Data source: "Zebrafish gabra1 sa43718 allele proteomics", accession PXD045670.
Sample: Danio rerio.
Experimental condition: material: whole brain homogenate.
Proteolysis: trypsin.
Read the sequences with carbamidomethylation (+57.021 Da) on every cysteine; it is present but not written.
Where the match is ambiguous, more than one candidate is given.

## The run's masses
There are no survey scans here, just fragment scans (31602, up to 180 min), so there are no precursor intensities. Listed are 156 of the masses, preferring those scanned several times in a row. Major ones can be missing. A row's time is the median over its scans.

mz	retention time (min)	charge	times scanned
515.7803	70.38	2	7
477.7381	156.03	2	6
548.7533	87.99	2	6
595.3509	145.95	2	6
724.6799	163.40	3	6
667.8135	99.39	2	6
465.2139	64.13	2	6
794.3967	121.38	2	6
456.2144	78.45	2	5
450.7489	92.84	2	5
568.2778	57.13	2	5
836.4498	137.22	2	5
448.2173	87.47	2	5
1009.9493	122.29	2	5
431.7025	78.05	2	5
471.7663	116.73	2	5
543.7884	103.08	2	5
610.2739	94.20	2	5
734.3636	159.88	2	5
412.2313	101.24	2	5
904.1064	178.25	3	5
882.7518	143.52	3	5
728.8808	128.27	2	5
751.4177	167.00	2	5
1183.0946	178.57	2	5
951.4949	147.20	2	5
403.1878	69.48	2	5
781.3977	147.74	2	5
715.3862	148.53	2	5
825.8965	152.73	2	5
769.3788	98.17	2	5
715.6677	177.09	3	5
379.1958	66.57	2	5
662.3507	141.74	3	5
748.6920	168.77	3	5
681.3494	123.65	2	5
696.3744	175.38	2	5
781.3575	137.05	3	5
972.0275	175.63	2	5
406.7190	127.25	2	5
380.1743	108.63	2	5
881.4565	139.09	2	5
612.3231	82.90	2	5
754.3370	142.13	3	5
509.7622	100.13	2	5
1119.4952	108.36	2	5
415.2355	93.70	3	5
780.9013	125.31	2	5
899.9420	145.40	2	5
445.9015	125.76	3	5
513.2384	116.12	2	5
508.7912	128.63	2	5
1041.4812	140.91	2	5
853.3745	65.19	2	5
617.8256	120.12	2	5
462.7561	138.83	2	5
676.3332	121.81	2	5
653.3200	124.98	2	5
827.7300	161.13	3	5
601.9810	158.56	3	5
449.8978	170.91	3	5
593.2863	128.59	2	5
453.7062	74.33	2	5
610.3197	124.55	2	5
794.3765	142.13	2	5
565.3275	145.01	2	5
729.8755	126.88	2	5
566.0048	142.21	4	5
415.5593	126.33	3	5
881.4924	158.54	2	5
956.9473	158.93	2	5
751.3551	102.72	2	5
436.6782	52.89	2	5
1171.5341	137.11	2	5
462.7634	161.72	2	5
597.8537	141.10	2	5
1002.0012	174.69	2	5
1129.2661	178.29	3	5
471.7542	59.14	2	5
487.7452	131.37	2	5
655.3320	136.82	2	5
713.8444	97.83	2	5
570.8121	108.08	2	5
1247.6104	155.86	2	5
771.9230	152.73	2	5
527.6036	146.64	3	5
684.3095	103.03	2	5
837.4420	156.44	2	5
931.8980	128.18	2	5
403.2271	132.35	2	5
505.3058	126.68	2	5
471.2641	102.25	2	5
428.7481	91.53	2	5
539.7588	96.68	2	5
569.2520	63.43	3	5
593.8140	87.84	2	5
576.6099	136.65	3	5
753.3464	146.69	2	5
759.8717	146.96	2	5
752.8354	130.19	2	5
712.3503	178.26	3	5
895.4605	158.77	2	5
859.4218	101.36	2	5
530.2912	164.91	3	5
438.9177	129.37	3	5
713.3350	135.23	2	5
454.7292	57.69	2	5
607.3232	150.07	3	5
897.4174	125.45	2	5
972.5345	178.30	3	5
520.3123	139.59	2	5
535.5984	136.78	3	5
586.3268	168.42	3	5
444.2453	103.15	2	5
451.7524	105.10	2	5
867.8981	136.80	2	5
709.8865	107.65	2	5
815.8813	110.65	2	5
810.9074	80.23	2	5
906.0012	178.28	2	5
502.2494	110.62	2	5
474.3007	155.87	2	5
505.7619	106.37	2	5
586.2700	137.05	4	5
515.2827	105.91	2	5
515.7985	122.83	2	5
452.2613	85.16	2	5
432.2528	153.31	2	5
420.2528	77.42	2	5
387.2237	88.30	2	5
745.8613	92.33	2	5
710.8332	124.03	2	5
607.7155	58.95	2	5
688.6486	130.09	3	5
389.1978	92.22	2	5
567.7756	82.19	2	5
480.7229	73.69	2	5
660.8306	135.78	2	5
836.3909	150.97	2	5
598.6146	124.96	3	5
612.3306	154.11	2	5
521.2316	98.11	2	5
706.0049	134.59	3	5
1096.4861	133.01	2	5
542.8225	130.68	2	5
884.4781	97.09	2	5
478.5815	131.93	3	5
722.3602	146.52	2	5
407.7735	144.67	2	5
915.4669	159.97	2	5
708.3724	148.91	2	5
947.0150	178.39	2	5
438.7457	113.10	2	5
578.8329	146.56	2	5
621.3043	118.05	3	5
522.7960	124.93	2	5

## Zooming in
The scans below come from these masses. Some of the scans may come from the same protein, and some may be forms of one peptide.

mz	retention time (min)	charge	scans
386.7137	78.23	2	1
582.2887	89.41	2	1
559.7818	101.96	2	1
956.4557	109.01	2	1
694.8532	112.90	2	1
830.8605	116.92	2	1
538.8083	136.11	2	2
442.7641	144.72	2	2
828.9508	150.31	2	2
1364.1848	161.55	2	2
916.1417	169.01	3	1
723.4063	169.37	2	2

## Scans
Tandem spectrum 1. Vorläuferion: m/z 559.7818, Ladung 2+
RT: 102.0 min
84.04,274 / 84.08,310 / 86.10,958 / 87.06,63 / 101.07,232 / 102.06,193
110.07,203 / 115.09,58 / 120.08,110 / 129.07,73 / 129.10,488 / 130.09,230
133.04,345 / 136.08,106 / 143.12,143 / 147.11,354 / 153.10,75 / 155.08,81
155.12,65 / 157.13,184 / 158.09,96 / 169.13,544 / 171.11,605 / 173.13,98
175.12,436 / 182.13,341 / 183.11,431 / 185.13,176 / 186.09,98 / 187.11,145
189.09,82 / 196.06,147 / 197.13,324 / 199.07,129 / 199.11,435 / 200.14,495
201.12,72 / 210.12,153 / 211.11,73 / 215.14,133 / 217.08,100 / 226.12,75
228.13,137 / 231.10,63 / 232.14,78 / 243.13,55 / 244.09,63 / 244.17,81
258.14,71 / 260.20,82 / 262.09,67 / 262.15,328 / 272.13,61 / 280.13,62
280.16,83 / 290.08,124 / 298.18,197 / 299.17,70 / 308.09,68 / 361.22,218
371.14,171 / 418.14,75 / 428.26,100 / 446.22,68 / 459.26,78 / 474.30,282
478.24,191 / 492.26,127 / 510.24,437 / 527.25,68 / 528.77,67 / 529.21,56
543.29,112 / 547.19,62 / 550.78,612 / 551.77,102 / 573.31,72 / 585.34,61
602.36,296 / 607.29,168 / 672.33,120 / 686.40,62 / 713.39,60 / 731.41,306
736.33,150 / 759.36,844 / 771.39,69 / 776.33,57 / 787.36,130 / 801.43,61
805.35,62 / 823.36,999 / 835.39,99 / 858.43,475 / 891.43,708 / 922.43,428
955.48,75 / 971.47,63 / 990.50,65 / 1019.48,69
Candidates, best first:
1) QVCEQLVSR (prob. 90%)
Fragment matches:
  86.10 imm L/I
  891.43 y(7)
  550.78 parent-H2O²⁺
  200.14 a(2)
  175.12 y(1)
  133.04 imm C(cam)
  262.15 y(2)
  731.41 y(6)
  602.36 y(5)
  474.30 y(4)
  84.04 imm E-H2O
  101.07 a(1)
  361.22 y(3)
  102.06 imm E
  371.14 b(3)-NH3
  210.12 b(2)-H2O
  228.13 b(2)
  158.09 y(1)-NH3
  418.14 internal CEQ
  211.11 b(2)-NH3
  446.22 y(7)²⁺
  990.50 y(8)
  585.34 y(5)-NH3
  713.39 y(6)-H2O
Probable co-eluting peptide: TPVSEDM(ox)LGR (2+), giving b(2) 199.11, y(2) 232.14, b(3) 298.18, y(4) 492.26, y(5) 607.29, y(6) 736.33, y(7) 823.36, y(8) 922.43, y(9) 1019.48

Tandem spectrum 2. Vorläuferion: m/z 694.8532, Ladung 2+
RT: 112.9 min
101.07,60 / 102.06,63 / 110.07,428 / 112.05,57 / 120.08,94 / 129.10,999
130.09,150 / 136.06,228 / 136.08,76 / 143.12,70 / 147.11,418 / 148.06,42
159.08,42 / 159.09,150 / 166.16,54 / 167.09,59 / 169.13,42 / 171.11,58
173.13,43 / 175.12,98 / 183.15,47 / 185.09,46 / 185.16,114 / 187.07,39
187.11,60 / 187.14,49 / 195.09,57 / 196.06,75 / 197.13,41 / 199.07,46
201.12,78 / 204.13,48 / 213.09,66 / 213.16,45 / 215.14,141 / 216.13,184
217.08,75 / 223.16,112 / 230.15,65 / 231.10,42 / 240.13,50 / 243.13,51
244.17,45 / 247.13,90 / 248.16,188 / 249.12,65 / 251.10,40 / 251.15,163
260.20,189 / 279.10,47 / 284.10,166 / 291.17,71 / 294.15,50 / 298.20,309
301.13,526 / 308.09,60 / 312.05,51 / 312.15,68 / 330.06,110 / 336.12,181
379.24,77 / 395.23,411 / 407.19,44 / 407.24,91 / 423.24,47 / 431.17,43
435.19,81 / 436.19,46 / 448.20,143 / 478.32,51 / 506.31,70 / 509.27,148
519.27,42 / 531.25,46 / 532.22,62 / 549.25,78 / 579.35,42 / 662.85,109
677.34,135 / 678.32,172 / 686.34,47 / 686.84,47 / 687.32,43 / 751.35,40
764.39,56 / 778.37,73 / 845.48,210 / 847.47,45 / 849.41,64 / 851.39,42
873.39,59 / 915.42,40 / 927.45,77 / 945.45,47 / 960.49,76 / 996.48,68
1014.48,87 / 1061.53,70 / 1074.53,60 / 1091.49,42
Candidates, best first:
1) VLGHVEEYSKVE (prob. 90%)
Fragment matches:
  110.07 imm H
  185.16 a(2)
  407.24 b(4)
  247.13 y(2)
  1014.48 b(9)
  927.45 b(8)
  379.24 a(4)
  136.08 imm Y
  506.31 b(5)
  996.48 b(9)-H2O
  102.06 imm E
  764.39 b(7)
  686.34 parent-NH3²⁺
  686.84 parent-NH3²⁺ iso1
  213.16 b(2)
  148.06 y(1)

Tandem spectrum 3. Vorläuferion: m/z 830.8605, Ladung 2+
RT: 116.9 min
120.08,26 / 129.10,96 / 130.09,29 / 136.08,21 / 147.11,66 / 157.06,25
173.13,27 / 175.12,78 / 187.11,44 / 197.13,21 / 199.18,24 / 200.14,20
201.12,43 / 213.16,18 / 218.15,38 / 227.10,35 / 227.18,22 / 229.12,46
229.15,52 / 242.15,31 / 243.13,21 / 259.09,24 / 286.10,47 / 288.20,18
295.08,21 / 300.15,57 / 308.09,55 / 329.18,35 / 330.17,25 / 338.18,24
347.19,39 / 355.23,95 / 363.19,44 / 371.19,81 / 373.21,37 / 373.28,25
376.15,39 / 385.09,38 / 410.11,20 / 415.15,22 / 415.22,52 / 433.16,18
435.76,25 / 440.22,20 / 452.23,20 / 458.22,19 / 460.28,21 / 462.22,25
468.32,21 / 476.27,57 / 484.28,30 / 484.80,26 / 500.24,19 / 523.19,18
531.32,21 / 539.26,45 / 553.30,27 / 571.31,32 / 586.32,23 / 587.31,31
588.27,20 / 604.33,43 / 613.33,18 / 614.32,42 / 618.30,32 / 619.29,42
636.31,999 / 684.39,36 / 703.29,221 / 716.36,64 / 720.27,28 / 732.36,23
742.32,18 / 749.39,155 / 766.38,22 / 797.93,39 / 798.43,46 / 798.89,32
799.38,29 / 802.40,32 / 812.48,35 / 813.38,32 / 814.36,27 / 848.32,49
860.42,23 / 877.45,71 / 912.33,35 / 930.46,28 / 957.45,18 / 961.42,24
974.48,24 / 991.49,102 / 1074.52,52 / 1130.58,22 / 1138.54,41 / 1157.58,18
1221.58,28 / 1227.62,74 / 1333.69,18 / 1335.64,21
Candidates, best first:
1) IDMM(diox)M(ox)NQIPSNYR (prob. 65%)
2) IDM(diox)MM(ox)NQIPSNYR (prob. 25%)
Localization is not certain.
Fragment matches for the leading candidate:
  636.31 y(5)
  749.39 y(6)
  991.49 y(8)
  175.12 y(1)
  877.45 y(7)
  1074.52 y(9)-CH4SO
  848.32 b(7)-CH4SO
  229.12 b(2)
  539.26 y(4)
  201.12 a(2)
  619.29 y(5)-NH3
  1138.54 y(9)
  912.33 b(7)
  618.30 y(5)-H2O
  720.27 b(6)-CH4SO
  974.48 y(8)-NH3
  338.18 y(2)
  860.42 y(7)-NH3
  732.36 y(6)-NH3
  136.08 imm Y
  452.23 y(3)
  410.11 internal DMM(diox)
  523.19 b(4)

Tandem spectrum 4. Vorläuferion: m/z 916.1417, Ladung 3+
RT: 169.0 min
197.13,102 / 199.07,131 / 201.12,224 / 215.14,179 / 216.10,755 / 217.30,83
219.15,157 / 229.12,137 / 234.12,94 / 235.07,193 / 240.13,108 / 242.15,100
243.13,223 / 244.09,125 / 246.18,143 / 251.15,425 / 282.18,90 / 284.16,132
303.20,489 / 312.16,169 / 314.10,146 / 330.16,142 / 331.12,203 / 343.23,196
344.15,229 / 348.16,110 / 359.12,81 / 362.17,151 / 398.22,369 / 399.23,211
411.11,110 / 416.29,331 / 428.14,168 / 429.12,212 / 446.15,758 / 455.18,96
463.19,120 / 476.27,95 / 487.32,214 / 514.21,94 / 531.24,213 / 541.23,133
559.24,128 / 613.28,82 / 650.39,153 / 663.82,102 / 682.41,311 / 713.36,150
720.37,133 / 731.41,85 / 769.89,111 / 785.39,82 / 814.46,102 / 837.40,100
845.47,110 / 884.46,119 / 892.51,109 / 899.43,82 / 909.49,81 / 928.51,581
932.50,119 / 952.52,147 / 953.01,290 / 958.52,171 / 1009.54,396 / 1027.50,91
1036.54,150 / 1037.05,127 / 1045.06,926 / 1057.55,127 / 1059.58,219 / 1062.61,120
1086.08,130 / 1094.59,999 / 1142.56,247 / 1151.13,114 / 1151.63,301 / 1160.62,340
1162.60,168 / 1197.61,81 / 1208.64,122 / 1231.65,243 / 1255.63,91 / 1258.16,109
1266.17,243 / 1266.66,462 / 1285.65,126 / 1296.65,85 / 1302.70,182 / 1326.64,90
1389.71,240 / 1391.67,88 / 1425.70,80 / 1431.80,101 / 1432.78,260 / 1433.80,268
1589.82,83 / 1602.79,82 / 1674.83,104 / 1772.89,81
Candidates, best first:
1) SQDDIVANSQNLRDQGIELYAIGVK (prob. 99%)
Fragment matches:
  1094.59 y(20)²⁺
  1045.06 y(19)²⁺
  446.15 b(4)
  216.10 b(2)
  303.20 y(3)
  1266.66 y(23)²⁺ iso1
  1009.54 y(18)²⁺
  416.29 y(4)
  1151.63 y(21)²⁺ iso1
  953.01 y(17)²⁺ iso1
  1266.17 y(23)²⁺
  344.15 internal DDI
  487.32 y(5)
  429.12 b(4)-NH3
  399.23 internal DIVA
  331.12 b(3)
  428.14 b(4)-H2O
  650.39 y(6)
  1036.54 y(19)-NH3²⁺
  952.52 y(17)²⁺
  314.10 b(3)-NH3
  246.18 y(2)
  541.23 b(5)-H2O
  199.07 b(2)-NH3
  1086.08 y(20)-NH3²⁺
  559.24 b(5)
  1208.64 y(22)²⁺
  1062.61 y(10)
  1151.13 y(21)²⁺
  892.51 y(8)
  242.15 internal AIG
  731.41 y(13)²⁺
  359.12 internal QDD
Probable co-eluting peptide: M(ox)SLDPADLTHDTTGLTESQLQSLEK (3+), giving b(2) 235.07, b(3) 348.16, b(4) 463.19, y(4) 476.27, y(7) 845.47, y(8) 932.50, y(10) 1162.60

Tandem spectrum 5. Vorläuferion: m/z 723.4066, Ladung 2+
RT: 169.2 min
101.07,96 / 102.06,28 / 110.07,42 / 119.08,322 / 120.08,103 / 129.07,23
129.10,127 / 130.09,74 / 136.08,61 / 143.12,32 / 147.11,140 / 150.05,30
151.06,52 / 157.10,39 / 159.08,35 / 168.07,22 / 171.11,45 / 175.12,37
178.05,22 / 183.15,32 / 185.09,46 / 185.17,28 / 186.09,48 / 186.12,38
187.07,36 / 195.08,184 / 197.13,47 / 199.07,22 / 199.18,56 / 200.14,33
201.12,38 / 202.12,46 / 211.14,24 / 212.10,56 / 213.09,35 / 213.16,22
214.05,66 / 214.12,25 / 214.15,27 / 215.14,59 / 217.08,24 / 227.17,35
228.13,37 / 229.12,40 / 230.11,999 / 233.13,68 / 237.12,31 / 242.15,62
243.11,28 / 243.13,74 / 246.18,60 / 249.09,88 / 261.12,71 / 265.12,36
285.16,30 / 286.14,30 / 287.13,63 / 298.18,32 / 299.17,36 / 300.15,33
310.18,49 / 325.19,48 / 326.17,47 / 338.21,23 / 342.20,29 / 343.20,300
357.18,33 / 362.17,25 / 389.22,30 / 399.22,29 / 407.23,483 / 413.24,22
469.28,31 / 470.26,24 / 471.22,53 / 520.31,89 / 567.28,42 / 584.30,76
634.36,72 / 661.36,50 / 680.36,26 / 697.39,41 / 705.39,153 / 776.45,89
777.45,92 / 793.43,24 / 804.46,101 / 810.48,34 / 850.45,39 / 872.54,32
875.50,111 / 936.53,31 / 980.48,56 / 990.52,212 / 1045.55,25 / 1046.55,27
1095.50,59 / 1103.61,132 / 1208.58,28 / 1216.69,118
Candidates, best first:
1) TQLLDAVANLPYK (prob. 99%)
Fragment matches:
  230.11 b(2)
  407.23 y(3)
  343.20 b(3)
  990.52 y(9)
  705.39 y(6)
  147.11 y(1)
  1103.61 y(10)
  129.10 y(1)-H2O
  1216.69 y(11)
  875.50 y(8)
  804.46 y(7)
  101.07 imm Q
  520.31 y(4)
  130.09 y(1)-NH3
  634.36 y(5)
  261.12 internal PY
  233.13 internal PY-CO
  242.15 internal QL
  136.08 imm Y
  199.18 internal LL-CO
  212.10 b(2)-H2O
  310.18 y(2)
  186.09 internal AN
  325.19 b(3)-H2O
  326.17 b(3)-NH3
  202.12 a(2)
  171.11 internal AV
  229.12 internal LD
  201.12 internal LD-CO
  228.13 internal NL
  299.17 internal ANL
  187.07 internal DA
  159.08 internal DA-CO
  227.17 internal LL
  213.09 b(2)-NH3
  200.14 internal NL-CO
  300.15 internal LDA
  357.18 internal DAVA
  183.15 internal LP-CO
  143.12 internal AV-CO
  389.22 y(3)-H2O
  286.14 internal DAV
  285.16 internal VAN
  342.20 internal LLD
  399.22 internal LDAV
  214.15 internal QL-CO
  470.26 internal QLLD
  211.14 internal LP
  413.24 internal LLDA

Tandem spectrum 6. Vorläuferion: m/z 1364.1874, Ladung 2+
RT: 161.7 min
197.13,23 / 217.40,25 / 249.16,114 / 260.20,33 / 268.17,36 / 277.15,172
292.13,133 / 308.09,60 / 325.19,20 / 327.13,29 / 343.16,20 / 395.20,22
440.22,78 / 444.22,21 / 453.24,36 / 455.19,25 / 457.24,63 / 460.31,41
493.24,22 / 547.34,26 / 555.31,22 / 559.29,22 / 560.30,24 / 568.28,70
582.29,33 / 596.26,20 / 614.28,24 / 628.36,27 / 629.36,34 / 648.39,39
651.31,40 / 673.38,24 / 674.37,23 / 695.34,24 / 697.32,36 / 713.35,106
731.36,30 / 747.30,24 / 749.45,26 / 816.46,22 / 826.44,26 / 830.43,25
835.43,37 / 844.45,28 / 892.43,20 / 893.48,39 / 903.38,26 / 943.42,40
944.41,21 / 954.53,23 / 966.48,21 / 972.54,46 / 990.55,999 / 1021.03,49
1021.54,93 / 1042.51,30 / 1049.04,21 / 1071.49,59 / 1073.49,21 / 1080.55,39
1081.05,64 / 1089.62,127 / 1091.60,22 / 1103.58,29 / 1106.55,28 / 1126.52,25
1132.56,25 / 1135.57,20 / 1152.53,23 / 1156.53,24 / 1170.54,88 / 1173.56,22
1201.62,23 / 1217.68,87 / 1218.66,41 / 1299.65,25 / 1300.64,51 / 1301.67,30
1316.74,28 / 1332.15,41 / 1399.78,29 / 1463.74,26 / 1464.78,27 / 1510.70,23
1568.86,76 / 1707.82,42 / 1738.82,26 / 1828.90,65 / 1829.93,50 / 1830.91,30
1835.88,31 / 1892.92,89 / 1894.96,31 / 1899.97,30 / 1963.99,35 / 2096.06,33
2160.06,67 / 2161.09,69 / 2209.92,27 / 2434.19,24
Candidates, best first:
1) IYYQPVAGGAEDM(ox)VQVPGSTTSTVLK (prob. 99%)
Fragment matches:
  990.55 y(10)
  277.15 b(2)
  292.13 internal YQ
  1089.62 y(11)
  249.16 a(2)
  1892.92 y(19)
  1217.68 y(12)
  440.22 b(3)
  568.28 b(4)
  2160.06 y(22)
  1081.05 y(22)²⁺ iso1
  972.54 y(10)-H2O
  1707.82 y(16)
  460.31 y(4)
  648.39 y(6)
  1080.55 y(22)²⁺
  835.43 b(7)
  268.17 internal PVA
  453.24 internal PVAGGA
  1963.99 y(20)
  260.20 y(2)
  1835.88 y(18)
  1899.97 y(20)-CH4SO
  1399.78 y(14)-CH4SO
  327.13 internal YY
  1316.74 y(13)
  547.34 y(5)
  749.45 y(7)
  455.19 internal YYQ
  2434.19 y(24)-NH3
  197.13 internal PV
  1510.70 b(14)
  343.16 internal PGST
  325.19 internal QPV
  1135.57 y(23)-H2O²⁺

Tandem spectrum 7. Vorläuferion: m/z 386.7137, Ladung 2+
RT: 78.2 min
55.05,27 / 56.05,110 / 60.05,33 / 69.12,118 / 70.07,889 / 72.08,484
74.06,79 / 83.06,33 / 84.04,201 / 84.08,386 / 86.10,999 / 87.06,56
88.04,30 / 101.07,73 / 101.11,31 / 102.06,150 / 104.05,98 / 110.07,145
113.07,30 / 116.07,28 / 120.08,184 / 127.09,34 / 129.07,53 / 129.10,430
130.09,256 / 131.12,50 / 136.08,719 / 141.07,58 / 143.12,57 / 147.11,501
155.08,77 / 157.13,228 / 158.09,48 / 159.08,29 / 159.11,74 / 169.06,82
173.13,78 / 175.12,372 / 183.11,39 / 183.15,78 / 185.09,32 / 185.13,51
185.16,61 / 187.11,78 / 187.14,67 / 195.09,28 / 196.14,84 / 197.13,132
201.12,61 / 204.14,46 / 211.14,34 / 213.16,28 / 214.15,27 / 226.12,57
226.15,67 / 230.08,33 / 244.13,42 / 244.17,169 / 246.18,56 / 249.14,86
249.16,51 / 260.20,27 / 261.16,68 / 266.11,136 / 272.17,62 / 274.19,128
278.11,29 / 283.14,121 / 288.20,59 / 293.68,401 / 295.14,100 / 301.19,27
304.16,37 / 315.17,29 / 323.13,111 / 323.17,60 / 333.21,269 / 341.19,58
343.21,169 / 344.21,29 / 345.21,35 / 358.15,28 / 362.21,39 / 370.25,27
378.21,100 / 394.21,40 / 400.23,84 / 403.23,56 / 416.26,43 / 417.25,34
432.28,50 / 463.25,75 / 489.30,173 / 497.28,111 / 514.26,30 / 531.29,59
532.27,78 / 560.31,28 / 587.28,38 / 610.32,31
Candidates, best first:
1) EGPGVSVK (prob. 99%)
Fragment matches:
  70.07 imm P
  147.11 y(1)
  72.08 imm V
  129.10 y(1)-H2O
  293.68 y(6)²⁺
  84.08 imm K-NH3
  333.21 y(3)
  130.09 y(1)-NH3
  84.04 imm E-H2O
  489.30 y(5)
  102.06 a(1)
  266.11 b(3)-H2O
  323.13 b(4)-H2O
  169.06 b(2)-H2O
  226.12 internal GVS-H2O
  246.18 y(2)
  432.28 y(4)
  244.13 internal GVS
  60.05 imm S
  101.11 imm K
  159.08 a(2)

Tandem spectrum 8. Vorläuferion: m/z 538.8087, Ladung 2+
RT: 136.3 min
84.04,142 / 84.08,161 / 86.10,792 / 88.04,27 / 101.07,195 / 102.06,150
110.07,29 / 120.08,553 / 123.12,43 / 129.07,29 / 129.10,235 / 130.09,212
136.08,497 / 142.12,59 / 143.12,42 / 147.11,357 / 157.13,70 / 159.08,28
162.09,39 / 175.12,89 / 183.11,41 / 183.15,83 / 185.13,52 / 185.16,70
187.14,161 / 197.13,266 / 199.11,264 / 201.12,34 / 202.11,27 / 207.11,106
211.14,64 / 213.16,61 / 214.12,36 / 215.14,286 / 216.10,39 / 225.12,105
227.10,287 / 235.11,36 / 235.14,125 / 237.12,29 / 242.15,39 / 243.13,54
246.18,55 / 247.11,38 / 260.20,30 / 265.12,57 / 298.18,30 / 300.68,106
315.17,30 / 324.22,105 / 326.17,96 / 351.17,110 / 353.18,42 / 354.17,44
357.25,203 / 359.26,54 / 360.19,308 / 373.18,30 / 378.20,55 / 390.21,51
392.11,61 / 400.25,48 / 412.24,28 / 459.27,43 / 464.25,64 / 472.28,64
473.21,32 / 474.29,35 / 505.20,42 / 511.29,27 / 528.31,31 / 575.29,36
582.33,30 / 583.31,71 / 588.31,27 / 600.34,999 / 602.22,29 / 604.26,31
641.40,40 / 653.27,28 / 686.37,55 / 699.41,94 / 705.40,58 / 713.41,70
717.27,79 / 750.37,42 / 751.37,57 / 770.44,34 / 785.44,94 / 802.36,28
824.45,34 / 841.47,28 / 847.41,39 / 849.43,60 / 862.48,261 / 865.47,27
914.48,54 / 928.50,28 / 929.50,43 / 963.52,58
Candidates, best first:
1) ITYVPLTGGR (prob. 99%)
Fragment matches:
  600.34 y(6)
  86.10 imm L/I
  136.08 imm Y
  360.19 b(3)-H2O
  215.14 b(2)
  197.13 b(2)-H2O
  862.48 y(8)
  187.14 a(2)
  300.68 y(6)²⁺
  699.41 y(7)
  175.12 y(1)
  183.15 internal PL-CO
  583.31 y(6)-NH3
  211.14 internal PL
  963.52 y(9)
  265.12 internal TY
  378.20 b(3)
  390.21 y(4)
  216.10 internal TGG
  770.44 b(7)-H2O
  582.33 y(6)-H2O
  373.18 y(4)-NH3
  237.12 internal TY-CO
  159.08 internal TG

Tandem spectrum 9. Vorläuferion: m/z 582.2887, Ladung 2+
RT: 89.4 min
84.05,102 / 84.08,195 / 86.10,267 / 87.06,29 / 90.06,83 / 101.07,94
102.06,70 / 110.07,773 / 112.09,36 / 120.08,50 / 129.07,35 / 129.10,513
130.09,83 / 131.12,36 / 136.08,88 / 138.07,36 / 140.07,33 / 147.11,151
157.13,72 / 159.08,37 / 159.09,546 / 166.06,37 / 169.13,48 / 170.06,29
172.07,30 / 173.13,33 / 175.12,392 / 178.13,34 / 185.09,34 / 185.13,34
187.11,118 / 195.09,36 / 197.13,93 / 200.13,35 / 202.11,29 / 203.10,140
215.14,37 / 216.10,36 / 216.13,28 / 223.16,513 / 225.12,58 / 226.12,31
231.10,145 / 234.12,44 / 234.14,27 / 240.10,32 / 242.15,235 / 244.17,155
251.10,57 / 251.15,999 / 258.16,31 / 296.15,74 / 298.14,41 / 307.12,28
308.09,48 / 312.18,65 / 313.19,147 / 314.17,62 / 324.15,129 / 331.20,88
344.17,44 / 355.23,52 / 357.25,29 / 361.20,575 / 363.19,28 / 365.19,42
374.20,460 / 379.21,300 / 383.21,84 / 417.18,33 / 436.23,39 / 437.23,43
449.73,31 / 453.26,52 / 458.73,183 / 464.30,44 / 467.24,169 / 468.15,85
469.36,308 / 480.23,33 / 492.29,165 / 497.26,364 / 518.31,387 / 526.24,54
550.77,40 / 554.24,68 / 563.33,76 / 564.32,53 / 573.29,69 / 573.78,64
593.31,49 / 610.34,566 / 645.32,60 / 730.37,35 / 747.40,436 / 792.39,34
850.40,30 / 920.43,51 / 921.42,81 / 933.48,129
Candidates, best first:
1) TEWHLNAHR (prob. 99%)
Fragment matches:
  110.07 imm H
  610.34 y(5)
  159.09 imm W
  374.20 y(6)²⁺
  747.40 y(6)
  175.12 y(1)
  497.26 y(4)
  86.10 imm L/I
  458.73 y(7)-NH3²⁺
  467.24 y(7)²⁺
  231.10 b(2)
  203.10 a(2)
  933.48 y(7)
  84.05 imm E-H2O
  383.21 y(3)
  102.06 imm E
  573.29 parent-H2O²⁺
  554.24 b(4)
  312.18 y(2)
  573.78 parent-NH3²⁺
  526.24 a(4)
  593.31 y(5)-NH3
  437.23 internal WHL
  365.19 internal HLN
  436.23 internal HLNA
  112.09 imm R-NH3
  730.37 y(6)-NH3
  417.18 b(3)
  480.23 y(4)-NH3
  87.06 imm N

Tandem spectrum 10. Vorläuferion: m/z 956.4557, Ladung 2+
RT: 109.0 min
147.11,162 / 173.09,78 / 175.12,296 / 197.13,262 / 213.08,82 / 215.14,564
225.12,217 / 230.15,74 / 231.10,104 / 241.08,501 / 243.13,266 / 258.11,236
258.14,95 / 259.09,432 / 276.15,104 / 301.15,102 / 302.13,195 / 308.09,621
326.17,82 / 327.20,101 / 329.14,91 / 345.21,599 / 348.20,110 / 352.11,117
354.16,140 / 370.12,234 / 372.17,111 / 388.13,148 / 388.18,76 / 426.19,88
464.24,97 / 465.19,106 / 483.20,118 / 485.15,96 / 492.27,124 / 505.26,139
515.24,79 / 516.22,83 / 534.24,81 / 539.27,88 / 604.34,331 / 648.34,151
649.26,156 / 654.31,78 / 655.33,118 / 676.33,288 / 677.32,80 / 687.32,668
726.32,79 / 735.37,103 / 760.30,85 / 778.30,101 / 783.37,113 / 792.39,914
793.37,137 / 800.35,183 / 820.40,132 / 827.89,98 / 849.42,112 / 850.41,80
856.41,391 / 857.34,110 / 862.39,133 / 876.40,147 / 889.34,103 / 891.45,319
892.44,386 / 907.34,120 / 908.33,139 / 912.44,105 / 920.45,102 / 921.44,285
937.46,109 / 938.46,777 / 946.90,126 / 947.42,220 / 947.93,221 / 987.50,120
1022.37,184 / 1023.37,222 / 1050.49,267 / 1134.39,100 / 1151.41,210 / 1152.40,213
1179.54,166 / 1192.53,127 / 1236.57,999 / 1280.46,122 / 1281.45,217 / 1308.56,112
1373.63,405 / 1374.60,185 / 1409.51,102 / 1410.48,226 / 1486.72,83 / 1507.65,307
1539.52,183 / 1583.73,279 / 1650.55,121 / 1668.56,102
Candidates, best first:
1) AEGAPLHGEETTDVSAATR (prob. 99%)
Fragment matches:
  1236.57 y(12)
  792.39 y(15)²⁺
  687.32 y(13)²⁺
  1373.63 y(13)
  856.41 y(17)²⁺
  604.34 y(6)
  175.12 y(1)
  676.33 b(7)
  921.44 y(9)
  1583.73 y(15)
  1050.49 y(10)
  258.11 b(3)
  947.93 parent-NH3²⁺
  302.13 internal DVS
  1179.54 y(11)
  648.34 a(7)
  505.26 y(5)
  862.39 b(9)
  820.40 y(8)
  783.37 y(15)-H2O²⁺
  1308.56 b(13)
  348.20 internal PLH
  912.44 y(18)-NH3²⁺
  301.15 a(4)
  827.89 y(16)²⁺
  258.14 internal VSA
  329.14 b(4)
  539.27 b(6)
  426.19 b(5)
  1486.72 y(14)
  173.09 a(2)
Probable co-eluting peptide: ELEEEEEDEEDEEEK (2+), giving y(1) 147.11, b(2) 243.13, y(2) 276.15, b(3) 372.17, y(4) 534.24, y(5) 649.26, y(6) 778.30, y(7) 907.34, y(8) 1022.37, y(9) 1151.41

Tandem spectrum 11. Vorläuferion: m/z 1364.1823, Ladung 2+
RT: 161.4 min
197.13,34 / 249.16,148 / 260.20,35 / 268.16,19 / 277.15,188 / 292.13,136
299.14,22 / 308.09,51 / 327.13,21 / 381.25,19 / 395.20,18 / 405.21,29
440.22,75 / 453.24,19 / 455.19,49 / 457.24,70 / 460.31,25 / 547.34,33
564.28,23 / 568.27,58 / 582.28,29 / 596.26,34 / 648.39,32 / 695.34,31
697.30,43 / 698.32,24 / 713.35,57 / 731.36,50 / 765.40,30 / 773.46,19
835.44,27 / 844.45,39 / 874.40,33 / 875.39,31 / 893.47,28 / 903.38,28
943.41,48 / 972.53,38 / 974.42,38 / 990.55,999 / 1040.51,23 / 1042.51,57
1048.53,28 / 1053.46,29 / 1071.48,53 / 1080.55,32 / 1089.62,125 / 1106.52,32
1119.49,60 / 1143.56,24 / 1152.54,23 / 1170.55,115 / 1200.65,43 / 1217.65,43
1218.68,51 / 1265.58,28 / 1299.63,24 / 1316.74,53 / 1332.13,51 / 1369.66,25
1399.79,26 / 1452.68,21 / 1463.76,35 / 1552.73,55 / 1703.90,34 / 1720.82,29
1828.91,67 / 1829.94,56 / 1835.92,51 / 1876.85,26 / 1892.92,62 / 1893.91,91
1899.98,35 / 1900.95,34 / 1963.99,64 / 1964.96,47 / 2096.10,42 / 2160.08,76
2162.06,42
The same precursor as scan 6 and at about the same time. Shared peaks include that scan's y(11), y(12), y(13), y(18), y(19), y(20), y(22) and y(22)²⁺.
Candidates, best first:
1) IYYQPVAGGAEDM(ox)VQVPGSTTSTVLK (prob. 99%)
Fragment matches:
  990.55 y(10)
  277.15 b(2)
  249.16 a(2)
  292.13 internal YQ
  1089.62 y(11)
  2160.08 y(22)
  440.22 b(3)
  1963.99 y(20)
  1892.92 y(19)
  568.27 b(4)
  1316.74 y(13)
  1835.92 y(18)
  455.19 internal YYQ
  1200.65 y(12)-NH3
  1217.65 y(12)
  972.53 y(10)-H2O
  260.20 y(2)
  1463.76 y(14)
  197.13 internal PV
  547.34 y(5)
  1080.55 y(22)²⁺
  648.39 y(6)
  835.44 b(7)
  460.31 y(4)
  299.14 internal YY-CO
  327.13 internal YY
  268.16 internal PVA
  453.24 internal PVAGGA

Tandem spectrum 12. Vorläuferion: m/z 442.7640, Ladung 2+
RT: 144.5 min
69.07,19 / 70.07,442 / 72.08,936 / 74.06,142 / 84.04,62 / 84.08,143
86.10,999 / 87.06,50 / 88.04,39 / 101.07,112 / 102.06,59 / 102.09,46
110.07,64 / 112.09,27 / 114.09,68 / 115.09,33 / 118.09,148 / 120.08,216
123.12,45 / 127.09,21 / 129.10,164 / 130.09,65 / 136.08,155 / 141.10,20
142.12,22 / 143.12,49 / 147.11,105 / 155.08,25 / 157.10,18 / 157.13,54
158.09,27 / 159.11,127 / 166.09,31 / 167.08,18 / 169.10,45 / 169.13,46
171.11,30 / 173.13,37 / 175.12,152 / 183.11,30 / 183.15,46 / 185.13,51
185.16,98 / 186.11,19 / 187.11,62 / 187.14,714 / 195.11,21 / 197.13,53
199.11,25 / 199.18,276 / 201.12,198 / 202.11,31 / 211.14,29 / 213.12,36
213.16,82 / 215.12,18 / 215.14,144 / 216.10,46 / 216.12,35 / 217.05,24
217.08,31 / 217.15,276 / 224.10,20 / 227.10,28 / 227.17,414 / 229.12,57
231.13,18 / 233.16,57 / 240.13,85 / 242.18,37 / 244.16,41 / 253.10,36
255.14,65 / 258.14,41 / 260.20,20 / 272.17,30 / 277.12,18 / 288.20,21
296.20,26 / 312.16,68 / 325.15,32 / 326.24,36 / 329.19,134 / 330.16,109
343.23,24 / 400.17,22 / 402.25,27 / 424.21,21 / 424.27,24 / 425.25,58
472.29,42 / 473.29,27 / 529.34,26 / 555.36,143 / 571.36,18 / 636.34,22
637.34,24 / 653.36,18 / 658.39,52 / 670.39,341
Candidates, best first:
1) TLDLLGPR (prob. 90%)
Fragment matches:
  86.10 imm L/I
  187.14 a(2)
  70.07 imm P
  670.39 y(6)
  175.12 y(1)
  215.14 b(2)
  555.36 y(5)
  74.06 a(1)
  329.19 y(3)
  330.16 b(3)
  312.16 y(3)-NH3
  255.14 y(2)-NH3
  425.25 y(4)-NH3
  197.13 b(2)-H2O
  88.04 imm D
  112.09 imm R-NH3
  158.09 y(1)-NH3
  653.36 y(6)-NH3

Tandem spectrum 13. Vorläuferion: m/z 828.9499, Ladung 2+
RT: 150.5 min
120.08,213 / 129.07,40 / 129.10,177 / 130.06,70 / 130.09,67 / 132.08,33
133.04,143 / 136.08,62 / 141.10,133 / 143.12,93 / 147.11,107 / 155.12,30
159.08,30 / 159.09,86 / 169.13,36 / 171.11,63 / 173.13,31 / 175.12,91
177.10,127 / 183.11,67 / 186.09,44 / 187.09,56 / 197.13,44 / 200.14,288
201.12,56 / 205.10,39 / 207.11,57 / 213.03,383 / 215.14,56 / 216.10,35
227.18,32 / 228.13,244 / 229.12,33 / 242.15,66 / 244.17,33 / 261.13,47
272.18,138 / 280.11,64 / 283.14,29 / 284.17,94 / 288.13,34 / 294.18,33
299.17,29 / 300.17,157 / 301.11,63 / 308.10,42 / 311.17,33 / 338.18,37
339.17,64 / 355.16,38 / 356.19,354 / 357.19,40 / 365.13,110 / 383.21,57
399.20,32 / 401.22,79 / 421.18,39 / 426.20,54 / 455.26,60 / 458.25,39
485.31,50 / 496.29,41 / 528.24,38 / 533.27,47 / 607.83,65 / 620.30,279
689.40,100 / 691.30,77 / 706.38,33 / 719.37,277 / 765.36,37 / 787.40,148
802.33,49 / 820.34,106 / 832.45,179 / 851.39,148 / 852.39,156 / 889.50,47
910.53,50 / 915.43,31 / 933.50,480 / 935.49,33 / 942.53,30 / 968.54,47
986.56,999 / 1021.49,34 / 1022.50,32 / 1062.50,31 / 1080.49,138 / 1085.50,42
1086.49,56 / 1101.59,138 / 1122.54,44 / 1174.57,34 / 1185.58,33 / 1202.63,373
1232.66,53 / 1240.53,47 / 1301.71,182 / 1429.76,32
Candidates, best first:
1) NLQVTDPTVSTLNVR (prob. 99%)
Fragment matches:
  986.56 y(9)
  1202.63 y(11)
  356.19 b(3)
  200.14 a(2)
  228.13 b(2)
  1301.71 y(12)
  1101.59 y(10)
  689.40 y(6)
  175.12 y(1)
  339.17 b(3)-NH3
  455.26 b(4)
  889.50 y(8)
  338.18 b(3)-H2O
  706.38 y(13)-H2O²⁺
  1429.76 y(13)

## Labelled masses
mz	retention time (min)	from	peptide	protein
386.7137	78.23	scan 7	EGPGVSVK	col12a1a
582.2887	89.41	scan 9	TEWHLNAHR	col12a1a
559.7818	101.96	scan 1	QVCEQLVSR	col12a1a
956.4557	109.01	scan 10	AEGAPLHGEETTDVSAATR	col12a1a
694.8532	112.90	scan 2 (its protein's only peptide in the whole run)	VLGHVEEYSKVE	hacd2 (rests on one peptide)
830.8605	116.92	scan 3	IDMM(diox)M(ox)NQIPSNYR (site uncertain)	col12a1a
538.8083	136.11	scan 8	ITYVPLTGGR	col12a1a
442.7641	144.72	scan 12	TLDLLGPR	col12a1a
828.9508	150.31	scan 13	NLQVTDPTVSTLNVR	col12a1a
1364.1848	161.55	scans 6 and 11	IYYQPVAGGAEDM(ox)VQVPGSTTSTVLK	col12a1a
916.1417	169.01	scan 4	SQDDIVANSQNLRDQGIELYAIGVK	col12a1a
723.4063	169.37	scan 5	TQLLDAVANLPYK	col12a1a

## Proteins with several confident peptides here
- Scans 1, 3, 4, 5, 6, 7, 8, 9, 10, 11, 12 and 13: 11 peptides of Collagen alpha-1(XII) chain (col12a1a, A0AB32TBL0). These scans cover residues 977-995, 1246-1254, 1257-1269, 1309-1333, 1785-1794, 1848-1862, 1875-1900, 2112-2119, 2281-2288, 2914-2922 and 2927-2939 of its 3113 residues.